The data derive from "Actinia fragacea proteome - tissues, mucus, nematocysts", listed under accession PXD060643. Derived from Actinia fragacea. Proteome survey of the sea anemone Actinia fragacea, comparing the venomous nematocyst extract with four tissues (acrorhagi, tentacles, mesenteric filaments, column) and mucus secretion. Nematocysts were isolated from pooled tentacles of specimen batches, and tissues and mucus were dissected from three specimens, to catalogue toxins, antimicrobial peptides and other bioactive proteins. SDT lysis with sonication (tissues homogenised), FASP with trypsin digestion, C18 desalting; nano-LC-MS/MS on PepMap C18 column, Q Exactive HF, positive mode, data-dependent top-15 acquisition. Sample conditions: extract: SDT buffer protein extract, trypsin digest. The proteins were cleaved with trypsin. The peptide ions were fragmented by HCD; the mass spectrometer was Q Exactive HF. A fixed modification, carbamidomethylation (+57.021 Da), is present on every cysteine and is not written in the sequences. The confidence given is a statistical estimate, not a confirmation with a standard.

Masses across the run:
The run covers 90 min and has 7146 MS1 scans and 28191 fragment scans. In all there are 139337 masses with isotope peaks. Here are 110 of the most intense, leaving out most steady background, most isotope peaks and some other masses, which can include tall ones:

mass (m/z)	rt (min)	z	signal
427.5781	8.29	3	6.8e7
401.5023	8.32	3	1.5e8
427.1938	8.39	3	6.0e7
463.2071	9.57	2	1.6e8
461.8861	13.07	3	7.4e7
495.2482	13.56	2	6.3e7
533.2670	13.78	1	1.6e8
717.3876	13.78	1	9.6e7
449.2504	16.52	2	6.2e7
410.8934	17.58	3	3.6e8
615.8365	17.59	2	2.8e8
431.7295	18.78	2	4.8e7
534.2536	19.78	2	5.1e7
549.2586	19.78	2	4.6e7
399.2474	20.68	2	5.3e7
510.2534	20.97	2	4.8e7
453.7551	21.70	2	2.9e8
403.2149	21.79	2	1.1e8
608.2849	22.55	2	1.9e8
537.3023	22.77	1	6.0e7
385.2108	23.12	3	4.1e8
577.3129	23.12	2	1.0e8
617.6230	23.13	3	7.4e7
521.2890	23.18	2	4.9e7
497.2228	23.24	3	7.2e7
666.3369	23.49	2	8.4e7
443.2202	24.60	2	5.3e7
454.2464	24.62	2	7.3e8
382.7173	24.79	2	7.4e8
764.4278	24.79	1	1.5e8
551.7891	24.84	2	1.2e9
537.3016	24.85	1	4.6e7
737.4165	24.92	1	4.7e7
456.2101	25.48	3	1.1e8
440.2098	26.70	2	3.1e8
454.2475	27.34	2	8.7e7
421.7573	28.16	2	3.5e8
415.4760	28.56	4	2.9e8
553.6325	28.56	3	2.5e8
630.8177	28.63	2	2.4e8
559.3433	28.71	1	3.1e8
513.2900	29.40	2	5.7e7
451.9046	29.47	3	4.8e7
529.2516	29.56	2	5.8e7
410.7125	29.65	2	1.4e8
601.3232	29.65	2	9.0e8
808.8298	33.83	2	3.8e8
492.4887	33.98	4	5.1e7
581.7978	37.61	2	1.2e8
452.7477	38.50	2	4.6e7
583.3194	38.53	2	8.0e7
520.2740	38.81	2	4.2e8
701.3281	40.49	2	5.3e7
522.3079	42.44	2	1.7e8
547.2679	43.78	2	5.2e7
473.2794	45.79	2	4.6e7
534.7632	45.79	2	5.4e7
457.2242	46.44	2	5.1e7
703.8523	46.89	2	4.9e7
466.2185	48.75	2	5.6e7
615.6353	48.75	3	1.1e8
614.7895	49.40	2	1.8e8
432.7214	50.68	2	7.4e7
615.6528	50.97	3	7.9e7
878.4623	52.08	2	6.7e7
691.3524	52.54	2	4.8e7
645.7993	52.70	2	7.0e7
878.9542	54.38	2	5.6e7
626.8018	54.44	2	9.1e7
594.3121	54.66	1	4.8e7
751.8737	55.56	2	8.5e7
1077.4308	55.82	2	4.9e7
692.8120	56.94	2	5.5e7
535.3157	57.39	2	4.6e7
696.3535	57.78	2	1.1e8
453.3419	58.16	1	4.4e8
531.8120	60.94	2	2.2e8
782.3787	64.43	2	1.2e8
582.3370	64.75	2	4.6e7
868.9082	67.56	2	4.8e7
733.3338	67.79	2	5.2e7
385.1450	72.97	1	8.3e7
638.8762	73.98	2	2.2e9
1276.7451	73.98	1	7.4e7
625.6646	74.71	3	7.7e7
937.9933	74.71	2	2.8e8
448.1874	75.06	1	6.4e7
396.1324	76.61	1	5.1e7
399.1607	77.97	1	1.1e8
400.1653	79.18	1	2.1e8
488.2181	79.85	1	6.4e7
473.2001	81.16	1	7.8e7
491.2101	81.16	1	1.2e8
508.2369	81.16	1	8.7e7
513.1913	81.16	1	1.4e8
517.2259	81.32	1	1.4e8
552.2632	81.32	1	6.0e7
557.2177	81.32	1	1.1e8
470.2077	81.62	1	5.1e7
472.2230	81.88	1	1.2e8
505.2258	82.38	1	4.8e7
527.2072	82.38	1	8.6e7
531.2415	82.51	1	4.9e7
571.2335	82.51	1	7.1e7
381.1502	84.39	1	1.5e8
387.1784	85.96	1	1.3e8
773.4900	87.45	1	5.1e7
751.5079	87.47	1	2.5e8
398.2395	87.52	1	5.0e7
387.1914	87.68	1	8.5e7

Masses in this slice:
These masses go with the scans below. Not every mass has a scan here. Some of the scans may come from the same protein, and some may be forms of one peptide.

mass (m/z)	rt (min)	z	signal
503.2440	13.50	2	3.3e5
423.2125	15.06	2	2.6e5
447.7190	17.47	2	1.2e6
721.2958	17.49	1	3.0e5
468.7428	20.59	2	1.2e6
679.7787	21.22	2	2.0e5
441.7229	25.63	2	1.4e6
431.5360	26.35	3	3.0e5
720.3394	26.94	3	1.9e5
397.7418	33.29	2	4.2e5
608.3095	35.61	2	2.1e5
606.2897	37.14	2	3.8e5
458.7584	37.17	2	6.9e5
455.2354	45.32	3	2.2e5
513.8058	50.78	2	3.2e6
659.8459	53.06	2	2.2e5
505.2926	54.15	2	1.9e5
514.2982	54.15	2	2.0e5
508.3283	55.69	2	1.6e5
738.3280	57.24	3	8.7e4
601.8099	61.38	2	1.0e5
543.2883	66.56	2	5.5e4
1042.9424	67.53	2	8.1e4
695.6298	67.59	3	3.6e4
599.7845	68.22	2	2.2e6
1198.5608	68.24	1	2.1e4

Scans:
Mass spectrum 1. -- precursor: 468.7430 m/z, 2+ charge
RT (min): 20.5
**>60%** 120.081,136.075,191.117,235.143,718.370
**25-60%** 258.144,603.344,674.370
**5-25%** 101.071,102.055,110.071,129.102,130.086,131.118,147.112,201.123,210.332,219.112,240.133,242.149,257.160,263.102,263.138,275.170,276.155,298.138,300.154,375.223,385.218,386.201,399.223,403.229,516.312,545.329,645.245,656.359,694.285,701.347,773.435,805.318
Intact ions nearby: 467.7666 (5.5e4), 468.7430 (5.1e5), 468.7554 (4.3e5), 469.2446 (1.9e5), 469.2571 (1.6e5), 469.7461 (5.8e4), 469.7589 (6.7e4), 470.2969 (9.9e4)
Peak identities: {"Q immonium": 101.071, "F immonium": 120.081, "y1-H2O": 129.102, "y1-NH3": 130.086, "y1": 147.112, "a2": 191.117, "internal SL": 201.123, "b2": 219.112, "internal LQ": 242.149, "y2-H2O": 257.160, "y2-NH3": 258.144, "internal FD": 263.102, "y2": 275.170, "y3-H2O": 385.218, "y3-NH3": 386.201, "y3": 403.229, "y4": 516.312, "y5": 603.344, "y6-NH3": 701.347, "y6": 718.370}
Match: AFDSLQQK
Conf.: 99%
From: Tetraspanin (LOC116307441, A0A6P8J1T2, Actinia tenebrosa)
Probable co-eluting peptide: YVEAVVEK [z=2] - b2 263.138, y2 276.155, y3 375.223, y5 545.329, y6 674.370, y7 773.435

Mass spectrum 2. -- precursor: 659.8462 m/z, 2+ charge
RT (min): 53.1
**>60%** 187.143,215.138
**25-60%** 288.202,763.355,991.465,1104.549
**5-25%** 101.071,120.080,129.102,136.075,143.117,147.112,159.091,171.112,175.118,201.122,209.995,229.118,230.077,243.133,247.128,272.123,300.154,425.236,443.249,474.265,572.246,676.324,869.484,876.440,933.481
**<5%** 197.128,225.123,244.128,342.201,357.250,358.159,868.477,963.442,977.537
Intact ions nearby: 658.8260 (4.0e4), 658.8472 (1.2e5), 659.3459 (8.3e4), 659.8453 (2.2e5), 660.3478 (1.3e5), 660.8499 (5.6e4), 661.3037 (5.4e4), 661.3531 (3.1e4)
Peak identities: {"y1": 175.118, "a2": 187.143, "b2-H2O": 197.128, "internal IS": 201.122, "b2": 215.138, "internal LD": 229.118, "y2": 288.202, "internal ADL": 300.154, "internal ILD": 342.201, "b4-H2O": 425.236, "b4": 443.249, "y4": 474.265, "y6": 676.324, "y7": 763.355, "y8": 876.440, "y9": 991.465, "y10": 1104.549}
Match: TILDISSDADLR
Conf.: 99%
From: SH3 domain-binding glutamic acid-rich-like protein (LOC116303176, A0A6P8INB4, Actinia tenebrosa)

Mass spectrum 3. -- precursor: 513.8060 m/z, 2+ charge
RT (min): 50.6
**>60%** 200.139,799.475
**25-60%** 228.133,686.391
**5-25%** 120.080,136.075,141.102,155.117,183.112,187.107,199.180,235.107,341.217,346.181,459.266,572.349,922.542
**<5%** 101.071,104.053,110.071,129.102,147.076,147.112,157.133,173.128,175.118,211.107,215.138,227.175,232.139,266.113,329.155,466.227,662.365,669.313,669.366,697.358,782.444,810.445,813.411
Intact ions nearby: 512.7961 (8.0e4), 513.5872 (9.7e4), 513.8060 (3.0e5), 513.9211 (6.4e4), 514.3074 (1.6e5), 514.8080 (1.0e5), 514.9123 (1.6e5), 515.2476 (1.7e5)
Peak identities: {"y1": 175.118, "internal II-CO": 199.180, "a2": 200.139, "b2-NH3": 211.107, "internal II": 227.175, "b2": 228.133, "y2": 232.139, "y3-NH3": 329.155, "b3": 341.217, "y3": 346.181, "y4": 459.266, "y5": 572.349, "y6-NH3": 669.366, "y6": 686.391, "y7-NH3": 782.444, "y7": 799.475}
Match: NIINILNGR
Conf.: 99%
From: Uncharacterized protein LOC116289187 (LOC116289187, A0A6P8H6A5, Actinia tenebrosa)

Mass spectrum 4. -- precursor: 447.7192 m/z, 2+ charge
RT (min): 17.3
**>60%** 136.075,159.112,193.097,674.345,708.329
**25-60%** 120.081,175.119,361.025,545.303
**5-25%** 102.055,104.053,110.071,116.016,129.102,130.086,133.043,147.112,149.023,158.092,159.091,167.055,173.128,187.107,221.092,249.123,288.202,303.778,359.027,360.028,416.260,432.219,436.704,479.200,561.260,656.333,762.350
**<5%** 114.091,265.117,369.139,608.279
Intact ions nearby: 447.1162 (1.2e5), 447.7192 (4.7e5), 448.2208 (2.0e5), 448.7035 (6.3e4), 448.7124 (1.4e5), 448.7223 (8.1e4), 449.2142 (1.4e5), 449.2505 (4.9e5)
Peak identities: {"E immonium": 102.055, "Y immonium": 136.075, "y1-NH3": 158.092, "y1": 175.119, "a2": 193.097, "b2": 221.092, "y2": 288.202, "y3": 416.260, "y4": 545.303, "y5-H2O": 656.333, "y5": 674.345}
Match: GYEEQIR
Conf.: 90%
From: Peptidyl-prolyl cis-trans isomerase (LOC116304952, A0A6P8IUJ7, Actinia tenebrosa)

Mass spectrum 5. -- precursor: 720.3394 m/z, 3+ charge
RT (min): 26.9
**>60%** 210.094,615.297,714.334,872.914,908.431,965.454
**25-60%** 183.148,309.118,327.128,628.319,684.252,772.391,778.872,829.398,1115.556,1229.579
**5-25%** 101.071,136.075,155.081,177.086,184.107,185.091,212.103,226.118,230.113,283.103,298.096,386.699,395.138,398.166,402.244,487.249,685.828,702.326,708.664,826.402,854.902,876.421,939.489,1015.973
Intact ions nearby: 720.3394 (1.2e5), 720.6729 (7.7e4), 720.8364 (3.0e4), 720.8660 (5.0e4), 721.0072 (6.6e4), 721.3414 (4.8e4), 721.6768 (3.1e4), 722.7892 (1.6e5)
Peak identities: {"a1": 101.071, "b2-H2O": 212.103, "b2": 230.113, "b3-NH3": 327.128, "y7++": 386.699, "b4-NH3": 398.166, "y3": 402.244, "y11++": 628.319, "y12++": 685.828, "prec-H2O+++": 714.334, "y7": 772.391, "y13++": 778.872, "y14++": 829.398, "y15++": 872.914, "y16++": 908.431, "y17++": 965.454, "y18++": 1015.973}
Match: QTNASTWDRPTEPASDQVR
Conf.: 99%
From: Peptidyl-prolyl cis-trans isomerase (LOC116304952, A0A6P8IUJ7, Actinia tenebrosa)

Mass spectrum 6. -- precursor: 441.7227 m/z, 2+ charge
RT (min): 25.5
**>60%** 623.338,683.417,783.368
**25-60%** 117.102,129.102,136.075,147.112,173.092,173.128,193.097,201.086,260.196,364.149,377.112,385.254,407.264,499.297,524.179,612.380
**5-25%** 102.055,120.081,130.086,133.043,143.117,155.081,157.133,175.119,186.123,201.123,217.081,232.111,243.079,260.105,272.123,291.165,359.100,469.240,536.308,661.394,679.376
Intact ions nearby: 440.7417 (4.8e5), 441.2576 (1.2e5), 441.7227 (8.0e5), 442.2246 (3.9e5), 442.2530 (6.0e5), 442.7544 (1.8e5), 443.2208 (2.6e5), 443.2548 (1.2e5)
Peak identities: {"E immonium": 102.055, "F immonium": 120.081, "y1-H2O": 129.102, "y1-NH3": 130.086, "C(cam) immonium": 133.043, "y1": 147.112, "a2": 232.111, "b2": 260.105, "y2": 260.196, "internal CSE-H2O": 359.100, "internal SEF": 364.149, "internal CSE": 377.112, "y3": 407.264, "internal CSEF": 524.179, "y4": 536.308, "y5": 623.338, "y6": 783.368}
Match: VCSEFLK
Conf.: 99%
From: Uncharacterized protein LOC116302490 isoform X2 (LOC116302490, A0A6P8IM15, Actinia tenebrosa)

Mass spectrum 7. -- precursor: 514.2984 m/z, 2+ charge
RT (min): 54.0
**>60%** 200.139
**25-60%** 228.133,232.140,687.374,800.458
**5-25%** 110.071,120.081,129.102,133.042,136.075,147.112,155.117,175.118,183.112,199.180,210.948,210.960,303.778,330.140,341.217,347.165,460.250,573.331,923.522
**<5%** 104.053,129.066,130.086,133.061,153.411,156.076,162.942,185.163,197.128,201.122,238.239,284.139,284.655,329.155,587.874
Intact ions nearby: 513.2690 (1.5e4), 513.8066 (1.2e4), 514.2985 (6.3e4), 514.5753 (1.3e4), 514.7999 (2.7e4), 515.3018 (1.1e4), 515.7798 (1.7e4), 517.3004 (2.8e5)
Relative to scan 3, the neutral mass is about 0.98 Da heavier. Recurring here: scan 3's b2, b3, y1 and y2. Shifted by that mass: that scan's y3 to 347.165, y4 to 460.250, y5 to 573.331, y6 to 687.374, y7 to 800.458.
Peak identities: {"y1": 175.118, "a2": 200.139, "b2": 228.133, "y2": 232.140, "y3-H2O": 329.155, "y3-NH3": 330.140, "b3": 341.217, "y3": 347.165, "y4": 460.250, "y5": 573.331, "y6": 687.374, "y7": 800.458}
Match: NIINILN[Deamidated]GR
Conf.: 99%
From: Uncharacterized protein LOC116289187 (LOC116289187, A0A6P8H6A5, Actinia tenebrosa)

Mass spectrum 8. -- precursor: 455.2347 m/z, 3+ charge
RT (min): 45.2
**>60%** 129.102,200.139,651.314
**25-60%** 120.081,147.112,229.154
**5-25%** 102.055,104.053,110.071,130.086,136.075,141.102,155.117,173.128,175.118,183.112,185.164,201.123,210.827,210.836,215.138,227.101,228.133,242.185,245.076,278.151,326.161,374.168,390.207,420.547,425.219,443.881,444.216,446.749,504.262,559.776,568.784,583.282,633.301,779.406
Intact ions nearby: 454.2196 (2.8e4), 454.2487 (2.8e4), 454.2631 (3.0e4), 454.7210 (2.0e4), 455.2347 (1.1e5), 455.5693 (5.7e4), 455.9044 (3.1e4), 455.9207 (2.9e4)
Peak identities: {"E immonium": 102.055, "M immonium": 104.053, "F immonium": 120.081, "y1-H2O": 129.102, "y1-NH3": 130.086, "y1": 147.112, "a2": 200.139, "internal PE": 227.101, "b2": 228.133, "internal LK": 242.185, "internal ED": 245.076, "y2": 278.151, "y5++": 326.161, "internal PEF": 374.168, "y6++": 390.207, "y3": 425.219, "y7++": 446.749, "y8++": 504.262, "y9-H2O++": 559.776, "y9++": 568.784, "y5-H2O": 633.301, "y5": 651.314, "y6": 779.406}
Match: NIEDLKPEFMK
Conf.: 99%
From: Actin cytoskeleton-regulatory complex protein SLA1-like (LOC116307696, A0A6P8J7T8, Actinia tenebrosa)

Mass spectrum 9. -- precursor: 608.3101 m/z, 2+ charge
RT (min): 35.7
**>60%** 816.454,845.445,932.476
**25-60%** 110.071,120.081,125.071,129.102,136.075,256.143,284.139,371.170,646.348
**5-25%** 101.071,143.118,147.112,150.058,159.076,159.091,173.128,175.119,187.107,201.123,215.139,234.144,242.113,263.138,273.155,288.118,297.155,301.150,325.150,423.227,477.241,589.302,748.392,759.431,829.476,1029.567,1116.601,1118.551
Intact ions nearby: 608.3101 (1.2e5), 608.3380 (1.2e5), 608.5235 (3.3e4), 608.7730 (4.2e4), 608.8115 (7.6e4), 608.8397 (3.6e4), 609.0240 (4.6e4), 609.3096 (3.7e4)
Peak identities: {"internal SA": 159.076, "W immonium": 159.091, "internal LS-CO": 173.128, "y1": 175.119, "internal LS": 201.123, "a2": 256.143, "b2": 284.139, "b3": 371.170, "y8++": 423.227, "y4": 477.241, "y7": 748.392, "y8": 845.445, "y9": 932.476, "y10": 1118.551}
Match: PWSPSALSTNR
Conf.: 99%
From: F-actin-uncapping protein LRRC16A-like isoform X1 (LOC116297813, A0A6P8I388, Actinia tenebrosa)

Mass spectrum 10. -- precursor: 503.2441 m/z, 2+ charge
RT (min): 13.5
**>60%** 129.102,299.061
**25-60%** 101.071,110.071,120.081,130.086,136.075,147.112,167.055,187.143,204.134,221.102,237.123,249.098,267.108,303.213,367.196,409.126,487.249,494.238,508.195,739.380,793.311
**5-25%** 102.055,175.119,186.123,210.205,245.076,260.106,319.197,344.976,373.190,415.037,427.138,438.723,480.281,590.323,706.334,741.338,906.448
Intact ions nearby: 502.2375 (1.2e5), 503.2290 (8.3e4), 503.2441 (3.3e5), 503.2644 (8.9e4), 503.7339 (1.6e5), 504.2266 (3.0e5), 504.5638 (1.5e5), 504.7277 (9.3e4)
Peak identities: {"a1": 102.055, "H immonium": 110.071, "y1-H2O": 129.102, "y1-NH3": 130.086, "Y immonium": 136.075, "y1": 147.112, "y2-H2O": 186.123, "y2": 204.134, "b2-H2O": 249.098, "internal CV": 260.106, "b2": 267.108, "y3": 367.196, "internal CVL": 373.190, "b3-H2O": 409.126, "b3": 427.138, "y7++": 438.723, "y4": 480.281, "prec-H2O++": 494.238, "b4-H2O": 508.195, "y6": 739.380}
Match: EHCVLYGK
Conf.: 99%
From: U-actitoxin-Avd8d-like (LOC116287015, A0A6P8H1G5, Actinia tenebrosa)

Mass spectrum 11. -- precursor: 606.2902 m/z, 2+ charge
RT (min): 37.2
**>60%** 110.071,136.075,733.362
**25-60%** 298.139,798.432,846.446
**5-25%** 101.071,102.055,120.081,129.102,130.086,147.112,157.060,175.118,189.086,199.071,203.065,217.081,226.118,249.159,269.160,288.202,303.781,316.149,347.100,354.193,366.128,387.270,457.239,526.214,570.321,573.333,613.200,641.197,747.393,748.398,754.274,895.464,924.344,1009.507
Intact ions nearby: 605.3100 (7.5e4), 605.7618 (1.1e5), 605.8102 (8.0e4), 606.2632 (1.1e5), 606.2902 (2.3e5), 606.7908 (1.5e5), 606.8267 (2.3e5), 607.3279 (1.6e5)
Peak identities: {"E immonium": 102.055, "Y immonium": 136.075, "y1": 175.118, "b2": 203.065, "y2": 288.202, "internal CGE": 347.100, "b3": 366.128, "y3": 387.270, "y5": 573.333, "y6": 733.362, "y7": 846.446, "y8": 1009.507}
Match: SDYICGEVIR
Conf.: 99%
From: U-actitoxin-Avd8d-like (LOC116287015, A0A6P8H1G5, Actinia tenebrosa)

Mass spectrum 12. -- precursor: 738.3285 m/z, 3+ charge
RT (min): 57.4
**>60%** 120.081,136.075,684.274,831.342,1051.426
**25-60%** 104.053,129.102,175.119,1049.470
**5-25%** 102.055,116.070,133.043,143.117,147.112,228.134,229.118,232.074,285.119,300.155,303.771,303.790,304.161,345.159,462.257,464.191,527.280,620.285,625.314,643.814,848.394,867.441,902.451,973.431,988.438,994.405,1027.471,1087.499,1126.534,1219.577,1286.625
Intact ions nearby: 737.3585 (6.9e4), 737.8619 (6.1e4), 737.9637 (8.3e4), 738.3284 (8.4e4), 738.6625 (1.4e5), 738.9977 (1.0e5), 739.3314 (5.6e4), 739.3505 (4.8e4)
Peak identities: {"E immonium": 102.055, "F immonium": 120.081, "C(cam) immonium": 133.043, "Y immonium": 136.075, "y1": 175.119, "internal NL": 228.134, "internal LD": 229.118, "y2": 304.161, "y3": 464.191, "b5": 620.285, "y5": 684.274, "y6": 831.342, "b7": 848.394, "y7": 994.405, "b9": 1049.470, "y8": 1051.426, "b11": 1219.577}
Match: KCPSFLDSNLGYFGYCER
Conf.: 99%
From: Uncharacterized protein LOC116302490 isoform X2 (LOC116302490, A0A6P8IM15, Actinia tenebrosa)

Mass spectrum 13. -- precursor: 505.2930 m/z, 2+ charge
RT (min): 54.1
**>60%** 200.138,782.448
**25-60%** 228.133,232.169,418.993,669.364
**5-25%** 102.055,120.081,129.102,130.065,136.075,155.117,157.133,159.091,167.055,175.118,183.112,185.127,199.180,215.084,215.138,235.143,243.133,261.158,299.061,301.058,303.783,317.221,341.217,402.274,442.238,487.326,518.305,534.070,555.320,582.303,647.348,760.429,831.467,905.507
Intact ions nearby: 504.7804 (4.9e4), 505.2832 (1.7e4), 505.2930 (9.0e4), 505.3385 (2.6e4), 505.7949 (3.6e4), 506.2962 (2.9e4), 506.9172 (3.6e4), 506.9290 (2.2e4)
Against scan 3, this peptide measures about 17.03 Da lighter. Recurring here: scan 3's b2, b3 and y1. Moved by the same mass: that scan's y4 to 442.238, y5 to 555.320, y6 to 669.364, y7 to 782.448.
Peak identities: {"y1": 175.118, "a2": 200.138, "b2": 228.133, "b3": 341.217, "y4": 442.238, "y5": 555.320, "y6": 669.364, "b7-H2O": 760.429, "y7": 782.448}
Match: NIINILN[Ammonia-loss]GR
Conf.: 70%
From: Uncharacterized protein LOC116289187 (LOC116289187, A0A6P8H6A5, Actinia tenebrosa), if the peptide is right

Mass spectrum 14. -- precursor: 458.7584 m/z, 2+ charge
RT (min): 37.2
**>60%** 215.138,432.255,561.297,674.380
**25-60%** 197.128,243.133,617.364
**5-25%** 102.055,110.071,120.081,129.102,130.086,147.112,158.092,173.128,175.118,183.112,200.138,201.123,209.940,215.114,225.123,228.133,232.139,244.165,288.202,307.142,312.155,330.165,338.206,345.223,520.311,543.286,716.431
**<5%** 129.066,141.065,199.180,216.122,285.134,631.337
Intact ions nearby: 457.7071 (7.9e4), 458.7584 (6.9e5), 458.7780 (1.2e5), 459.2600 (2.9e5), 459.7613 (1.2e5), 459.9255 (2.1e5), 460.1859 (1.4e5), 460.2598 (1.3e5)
Peak identities: {"a1": 102.055, "y1-NH3": 158.092, "internal SI-CO": 173.128, "y1": 175.118, "internal SI-H2O": 183.112, "internal SI": 201.123, "y2-NH3": 215.114, "a2": 215.138, "b2-H2O": 225.123, "y2": 232.139, "b2": 243.133, "internal LES-H2O": 312.155, "internal LES": 330.165, "b3-H2O": 338.206, "y3": 345.223, "y4": 432.255, "y5-H2O": 543.286, "y5": 561.297, "y6": 674.380}
Match: ELLESIGR
Conf.: 99%
From: Uncharacterized protein LOC116307503 (LOC116307503, A0A6P8J264, Actinia tenebrosa)

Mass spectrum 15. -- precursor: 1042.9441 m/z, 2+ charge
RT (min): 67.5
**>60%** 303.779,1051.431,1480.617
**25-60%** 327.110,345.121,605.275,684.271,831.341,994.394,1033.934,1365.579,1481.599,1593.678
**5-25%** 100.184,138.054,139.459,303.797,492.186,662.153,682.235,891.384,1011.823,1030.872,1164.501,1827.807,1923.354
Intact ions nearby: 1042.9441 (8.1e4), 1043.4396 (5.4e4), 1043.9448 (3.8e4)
Relative to scan 12, the neutral mass is about 128.09 Da lighter. The peaks in common include that scan's y5, y6, y7 and y8. Shifted by that mass: that scan's b5 to 492.186 (b4 here).
Peak identities: {"b3-H2O": 327.110, "b3": 345.121, "b4": 492.186, "b5": 605.275, "y5": 684.271, "y6": 831.341, "y7": 994.394, "prec-H2O++": 1033.934, "y8": 1051.431, "y9": 1164.501, "y11": 1365.579, "y12": 1480.617, "y13": 1593.678, "y15": 1827.807}
Match: CPSFLDSNLGYFGYCER
Conf.: 99%
From: Uncharacterized protein LOC116302490 isoform X2 (LOC116302490, A0A6P8IM15, Actinia tenebrosa)

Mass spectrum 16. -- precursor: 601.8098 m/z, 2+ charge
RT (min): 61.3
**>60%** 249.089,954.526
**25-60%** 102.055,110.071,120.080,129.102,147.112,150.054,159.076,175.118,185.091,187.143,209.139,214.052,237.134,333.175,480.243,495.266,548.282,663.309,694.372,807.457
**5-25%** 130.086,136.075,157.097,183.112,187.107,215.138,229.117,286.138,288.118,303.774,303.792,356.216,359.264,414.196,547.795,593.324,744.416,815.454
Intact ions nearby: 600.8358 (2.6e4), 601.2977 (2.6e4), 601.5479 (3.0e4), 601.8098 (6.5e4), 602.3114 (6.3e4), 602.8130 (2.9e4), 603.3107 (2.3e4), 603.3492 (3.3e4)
Peak identities: {"E immonium": 102.055, "F immonium": 120.080, "y1-H2O": 129.102, "y1-NH3": 130.086, "y1": 147.112, "b2-CH4SO": 185.091, "b2": 249.089, "y3": 333.175, "y4": 480.243, "y5": 593.324, "y6": 694.372, "y7": 807.457, "y8": 954.526}
Match: TM[Oxidation]FLTLFGEK
Conf.: 99%
From: Myosin regulatory light polypeptide 9-like (LOC116302469, A0A6P8ILE7, Actinia tenebrosa)

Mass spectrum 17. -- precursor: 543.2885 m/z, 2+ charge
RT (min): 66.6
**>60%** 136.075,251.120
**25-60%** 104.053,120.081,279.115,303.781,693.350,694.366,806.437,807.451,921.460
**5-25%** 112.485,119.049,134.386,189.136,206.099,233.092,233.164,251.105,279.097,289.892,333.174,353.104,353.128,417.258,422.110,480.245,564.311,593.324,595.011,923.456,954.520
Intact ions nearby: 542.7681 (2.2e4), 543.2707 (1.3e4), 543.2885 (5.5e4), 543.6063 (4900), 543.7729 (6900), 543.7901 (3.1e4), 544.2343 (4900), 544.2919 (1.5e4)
Against scan 16, the neutral mass is about 117.04 Da lighter. Recurring here: scan 16's y3, y4, y5, y6, y7 and y8.
Peak identities: {"M immonium": 104.053, "F immonium": 120.081, "a2": 251.120, "b2": 279.115, "y3": 333.174, "y4": 480.245, "y5": 593.324, "y6": 694.366, "y7": 807.451, "b8-H2O": 921.460, "y8": 954.520}
Match: MFLTLFGEK
Conf.: 99%
From: Myosin regulatory light polypeptide 9-like (LOC116302469, A0A6P8ILE7, Actinia tenebrosa)

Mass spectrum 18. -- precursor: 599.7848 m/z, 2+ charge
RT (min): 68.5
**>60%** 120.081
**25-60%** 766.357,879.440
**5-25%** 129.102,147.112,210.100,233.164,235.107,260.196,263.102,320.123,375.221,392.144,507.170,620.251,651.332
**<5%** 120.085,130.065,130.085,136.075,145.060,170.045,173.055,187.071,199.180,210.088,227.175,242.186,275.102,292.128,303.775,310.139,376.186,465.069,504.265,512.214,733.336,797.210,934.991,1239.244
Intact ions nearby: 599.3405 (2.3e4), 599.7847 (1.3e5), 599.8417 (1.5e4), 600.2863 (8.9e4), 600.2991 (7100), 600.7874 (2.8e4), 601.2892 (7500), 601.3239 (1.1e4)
Peak identities: {"F immonium": 120.081, "y1-H2O": 129.102, "y1-NH3": 130.085, "a2": 145.060, "y1": 147.112, "b2": 173.055, "internal DF-CO": 235.107, "y2-H2O": 242.186, "y2": 260.196, "internal DF": 263.102, "a3": 292.128, "b3": 320.123, "y3": 375.221, "internal FID": 376.186, "internal DFE": 392.144, "y4": 504.265, "internal DFED": 507.170, "y5": 651.332, "y6": 766.357, "y7": 879.440}
Match: DGFIDFEDLK
Conf.: 99%
From: Myosin regulatory light polypeptide 9-like (LOC116302469, A0A6P8ILE7, Actinia tenebrosa)

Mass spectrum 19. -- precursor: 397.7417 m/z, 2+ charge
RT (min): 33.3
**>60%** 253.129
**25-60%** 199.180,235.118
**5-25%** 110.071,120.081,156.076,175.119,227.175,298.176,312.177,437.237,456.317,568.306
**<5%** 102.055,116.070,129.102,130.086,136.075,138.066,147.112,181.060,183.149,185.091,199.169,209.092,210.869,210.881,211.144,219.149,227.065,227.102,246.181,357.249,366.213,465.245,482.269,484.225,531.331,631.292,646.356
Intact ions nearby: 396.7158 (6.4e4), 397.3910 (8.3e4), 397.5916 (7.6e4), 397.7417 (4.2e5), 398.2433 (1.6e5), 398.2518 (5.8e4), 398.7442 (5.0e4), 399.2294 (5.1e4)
Peak identities: {"H immonium": 110.071, "y1-H2O": 138.066, "y1": 156.076, "internal IP-CO": 183.149, "a2": 199.180, "internal IP": 211.144, "b2": 227.175, "y2-H2O": 235.118, "y2": 253.129, "y3": 366.213, "y5": 568.306}
Match: LITTIPH
Conf.: 90%
From: Uncharacterized protein LOC116289187 (LOC116289187, A0A6P8H6A5, Actinia tenebrosa)

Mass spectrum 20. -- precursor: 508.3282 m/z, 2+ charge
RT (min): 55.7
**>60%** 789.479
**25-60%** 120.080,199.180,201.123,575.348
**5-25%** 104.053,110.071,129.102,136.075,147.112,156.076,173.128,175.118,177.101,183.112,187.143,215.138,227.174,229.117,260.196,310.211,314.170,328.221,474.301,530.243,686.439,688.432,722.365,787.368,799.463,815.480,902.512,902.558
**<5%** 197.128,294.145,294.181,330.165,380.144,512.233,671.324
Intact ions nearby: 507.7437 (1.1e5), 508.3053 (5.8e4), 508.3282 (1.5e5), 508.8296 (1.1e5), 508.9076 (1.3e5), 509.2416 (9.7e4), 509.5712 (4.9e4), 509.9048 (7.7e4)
Peak identities: {"y1-H2O": 129.102, "y1": 147.112, "internal LT-CO": 187.143, "internal LT-H2O": 197.128, "a2": 199.180, "y2-NH3": 201.123, "internal LT": 215.138, "b2": 227.174, "b3-H2O": 310.211, "b3": 328.221, "y4": 474.301, "y5": 575.348, "y6": 688.432, "y7": 789.479, "y8": 902.558}
Match: ILTITKQAK
Conf.: 95%
From: von Willebrand factor A domain-containing protein 5B1-like isoform X1 (LOC116302343, A0A6P8IKL1, Actinia tenebrosa)

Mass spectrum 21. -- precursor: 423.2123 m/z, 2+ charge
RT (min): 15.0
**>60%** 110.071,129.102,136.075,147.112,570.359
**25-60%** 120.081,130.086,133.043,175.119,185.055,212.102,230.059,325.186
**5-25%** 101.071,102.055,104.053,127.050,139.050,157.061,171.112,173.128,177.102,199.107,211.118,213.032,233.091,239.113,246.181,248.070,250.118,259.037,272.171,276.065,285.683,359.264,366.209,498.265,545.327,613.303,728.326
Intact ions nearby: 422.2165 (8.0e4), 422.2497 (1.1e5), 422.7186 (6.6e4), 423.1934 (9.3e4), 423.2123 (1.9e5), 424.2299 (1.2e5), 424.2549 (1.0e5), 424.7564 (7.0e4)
Peak identities: {"y1-H2O": 129.102, "y1-NH3": 130.086, "a1": 133.043, "y1": 147.112, "y2": 246.181, "a2": 248.070, "b2": 276.065, "y5++": 285.683, "internal PNL": 325.186, "y3": 359.264, "y5": 570.359}
Match: CDPNLVK
Conf.: 95%
From: Riboflavin-binding protein-like (LOC116299466, A0A6P8IE35, Actinia tenebrosa)

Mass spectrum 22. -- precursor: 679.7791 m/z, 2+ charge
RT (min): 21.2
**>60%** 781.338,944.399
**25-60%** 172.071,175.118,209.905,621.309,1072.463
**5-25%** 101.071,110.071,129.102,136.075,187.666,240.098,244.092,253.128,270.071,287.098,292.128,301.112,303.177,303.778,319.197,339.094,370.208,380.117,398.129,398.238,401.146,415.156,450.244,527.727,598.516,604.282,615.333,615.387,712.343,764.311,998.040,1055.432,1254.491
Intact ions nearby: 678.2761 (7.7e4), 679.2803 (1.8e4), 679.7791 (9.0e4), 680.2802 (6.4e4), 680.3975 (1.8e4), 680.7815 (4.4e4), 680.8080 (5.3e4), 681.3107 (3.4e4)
Peak identities: {"Q immonium": 101.071, "Y immonium": 136.075, "b2": 172.071, "y1": 175.118, "internal DQ": 244.092, "b3-NH3": 270.071, "b3": 287.098, "internal QY": 292.128, "internal GDQ": 301.112, "y2": 303.177, "b4-NH3": 398.129, "b4": 415.156, "y3": 450.244, "y5-NH3": 604.282, "y5": 621.309, "y6-NH3": 764.311, "y6": 781.338, "y7": 944.399, "y8-NH3": 1055.432, "y8": 1072.463}
Match: NGDQYCGNFQR
Conf.: 99%
From: SH3 domain-binding glutamic acid-rich-like protein (LOC116303176, A0A6P8INB4, Actinia tenebrosa)

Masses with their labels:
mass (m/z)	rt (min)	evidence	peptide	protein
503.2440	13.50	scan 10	EHCVLYGK	U-actitoxin-Avd8d-like (A0A6P8H1G5)
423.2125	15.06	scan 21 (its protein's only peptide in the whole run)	CDPNLVK	Riboflavin-binding protein-like (A0A6P8IE35) (rests on one peptide)
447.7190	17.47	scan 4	GYEEQIR	Peptidyl-prolyl cis-trans isomerase (A0A6P8IUJ7)
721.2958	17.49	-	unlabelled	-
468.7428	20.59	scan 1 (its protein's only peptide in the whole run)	AFDSLQQK	Tetraspanin (A0A6P8J1T2) (rests on one peptide)
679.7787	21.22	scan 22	NGDQYCGNFQR	SH3 domain-binding glutamic acid-rich-like protein (A0A6P8INB4)
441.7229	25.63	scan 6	VCSEFLK	Uncharacterized protein LOC116302490 isoform X2 (A0A6P8IM15)
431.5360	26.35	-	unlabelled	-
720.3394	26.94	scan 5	QTNASTWDRPTEPASDQVR	Peptidyl-prolyl cis-trans isomerase (A0A6P8IUJ7)
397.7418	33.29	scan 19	LITTIPH	Uncharacterized protein LOC116289187 (A0A6P8H6A5)
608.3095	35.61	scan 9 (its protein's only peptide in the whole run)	PWSPSALSTNR	F-actin-uncapping protein LRRC16A-like isoform X1 (A0A6P8I388) (rests on one peptide)
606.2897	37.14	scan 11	SDYICGEVIR	U-actitoxin-Avd8d-like (A0A6P8H1G5)
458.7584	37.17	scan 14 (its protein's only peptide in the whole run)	ELLESIGR	Uncharacterized protein LOC116307503 (A0A6P8J264) (rests on one peptide)
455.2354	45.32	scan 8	NIEDLKPEFMK	Actin cytoskeleton-regulatory complex protein SLA1-like (A0A6P8J7T8)
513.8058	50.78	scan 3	NIINILNGR	Uncharacterized protein LOC116289187 (A0A6P8H6A5)
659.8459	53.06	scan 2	TILDISSDADLR	SH3 domain-binding glutamic acid-rich-like protein (A0A6P8INB4)
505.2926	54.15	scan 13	NIINILN[Ammonia-loss]GR (uncertain)	Uncharacterized protein LOC116289187 (A0A6P8H6A5), if the peptide is right
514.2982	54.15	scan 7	NIINILN[Deamidated]GR	Uncharacterized protein LOC116289187 (A0A6P8H6A5)
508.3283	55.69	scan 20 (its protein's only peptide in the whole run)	ILTITKQAK	von Willebrand factor A domain-containing protein 5B1-like isoform X1 (A0A6P8IKL1) (rests on one peptide)
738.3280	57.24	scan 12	KCPSFLDSNLGYFGYCER	Uncharacterized protein LOC116302490 isoform X2 (A0A6P8IM15)
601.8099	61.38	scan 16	TM[Oxidation]FLTLFGEK	Myosin regulatory light polypeptide 9-like (A0A6P8ILE7)
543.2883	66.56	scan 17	MFLTLFGEK	Myosin regulatory light polypeptide 9-like (A0A6P8ILE7)
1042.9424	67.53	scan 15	CPSFLDSNLGYFGYCER	Uncharacterized protein LOC116302490 isoform X2 (A0A6P8IM15)
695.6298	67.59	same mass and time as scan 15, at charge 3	CPSFLDSNLGYFGYCER	Uncharacterized protein LOC116302490 isoform X2 (A0A6P8IM15)
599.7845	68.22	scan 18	DGFIDFEDLK	Myosin regulatory light polypeptide 9-like (A0A6P8ILE7)
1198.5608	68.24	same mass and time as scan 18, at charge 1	DGFIDFEDLK	Myosin regulatory light polypeptide 9-like (A0A6P8ILE7)

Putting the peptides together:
- Scans 2 and 22: 2 peptides of SH3 domain-binding glutamic acid-rich-like protein (LOC116303176, A0A6P8INB4, Actinia tenebrosa). These scans cover residues 37-48 and 67-77 of its 94 residues.
- Scans 3, 7 and 19: 2 peptides of Uncharacterized protein LOC116289187 (LOC116289187, A0A6P8H6A5, Actinia tenebrosa). These scans cover residues 111-117 and 127-135 of its 137 residues. Scan 13 may belong here too.
- Scans 4 and 5: 2 peptides of Peptidyl-prolyl cis-trans isomerase (LOC116304952, A0A6P8IUJ7, Actinia tenebrosa). These scans cover residues 25-43 and 78-84 of its 150 residues.
- Scans 6, 12 and 15: 3 peptides of Uncharacterized protein LOC116302490 isoform X2 (LOC116302490, A0A6P8IM15, Actinia tenebrosa). These scans cover residues 105-111 and 265-282 of its 372 residues.
- Scans 10 and 11: 2 peptides of U-actitoxin-Avd8d-like (LOC116287015, A0A6P8H1G5, Actinia tenebrosa). These scans cover residues 52-61 and 63-70 of its 88 residues.
- Scans 16, 17 and 18: 3 peptides of Myosin regulatory light polypeptide 9-like (LOC116302469, A0A6P8ILE7, Actinia tenebrosa). These scans cover residues 45-54 and 84-93 of its 177 residues.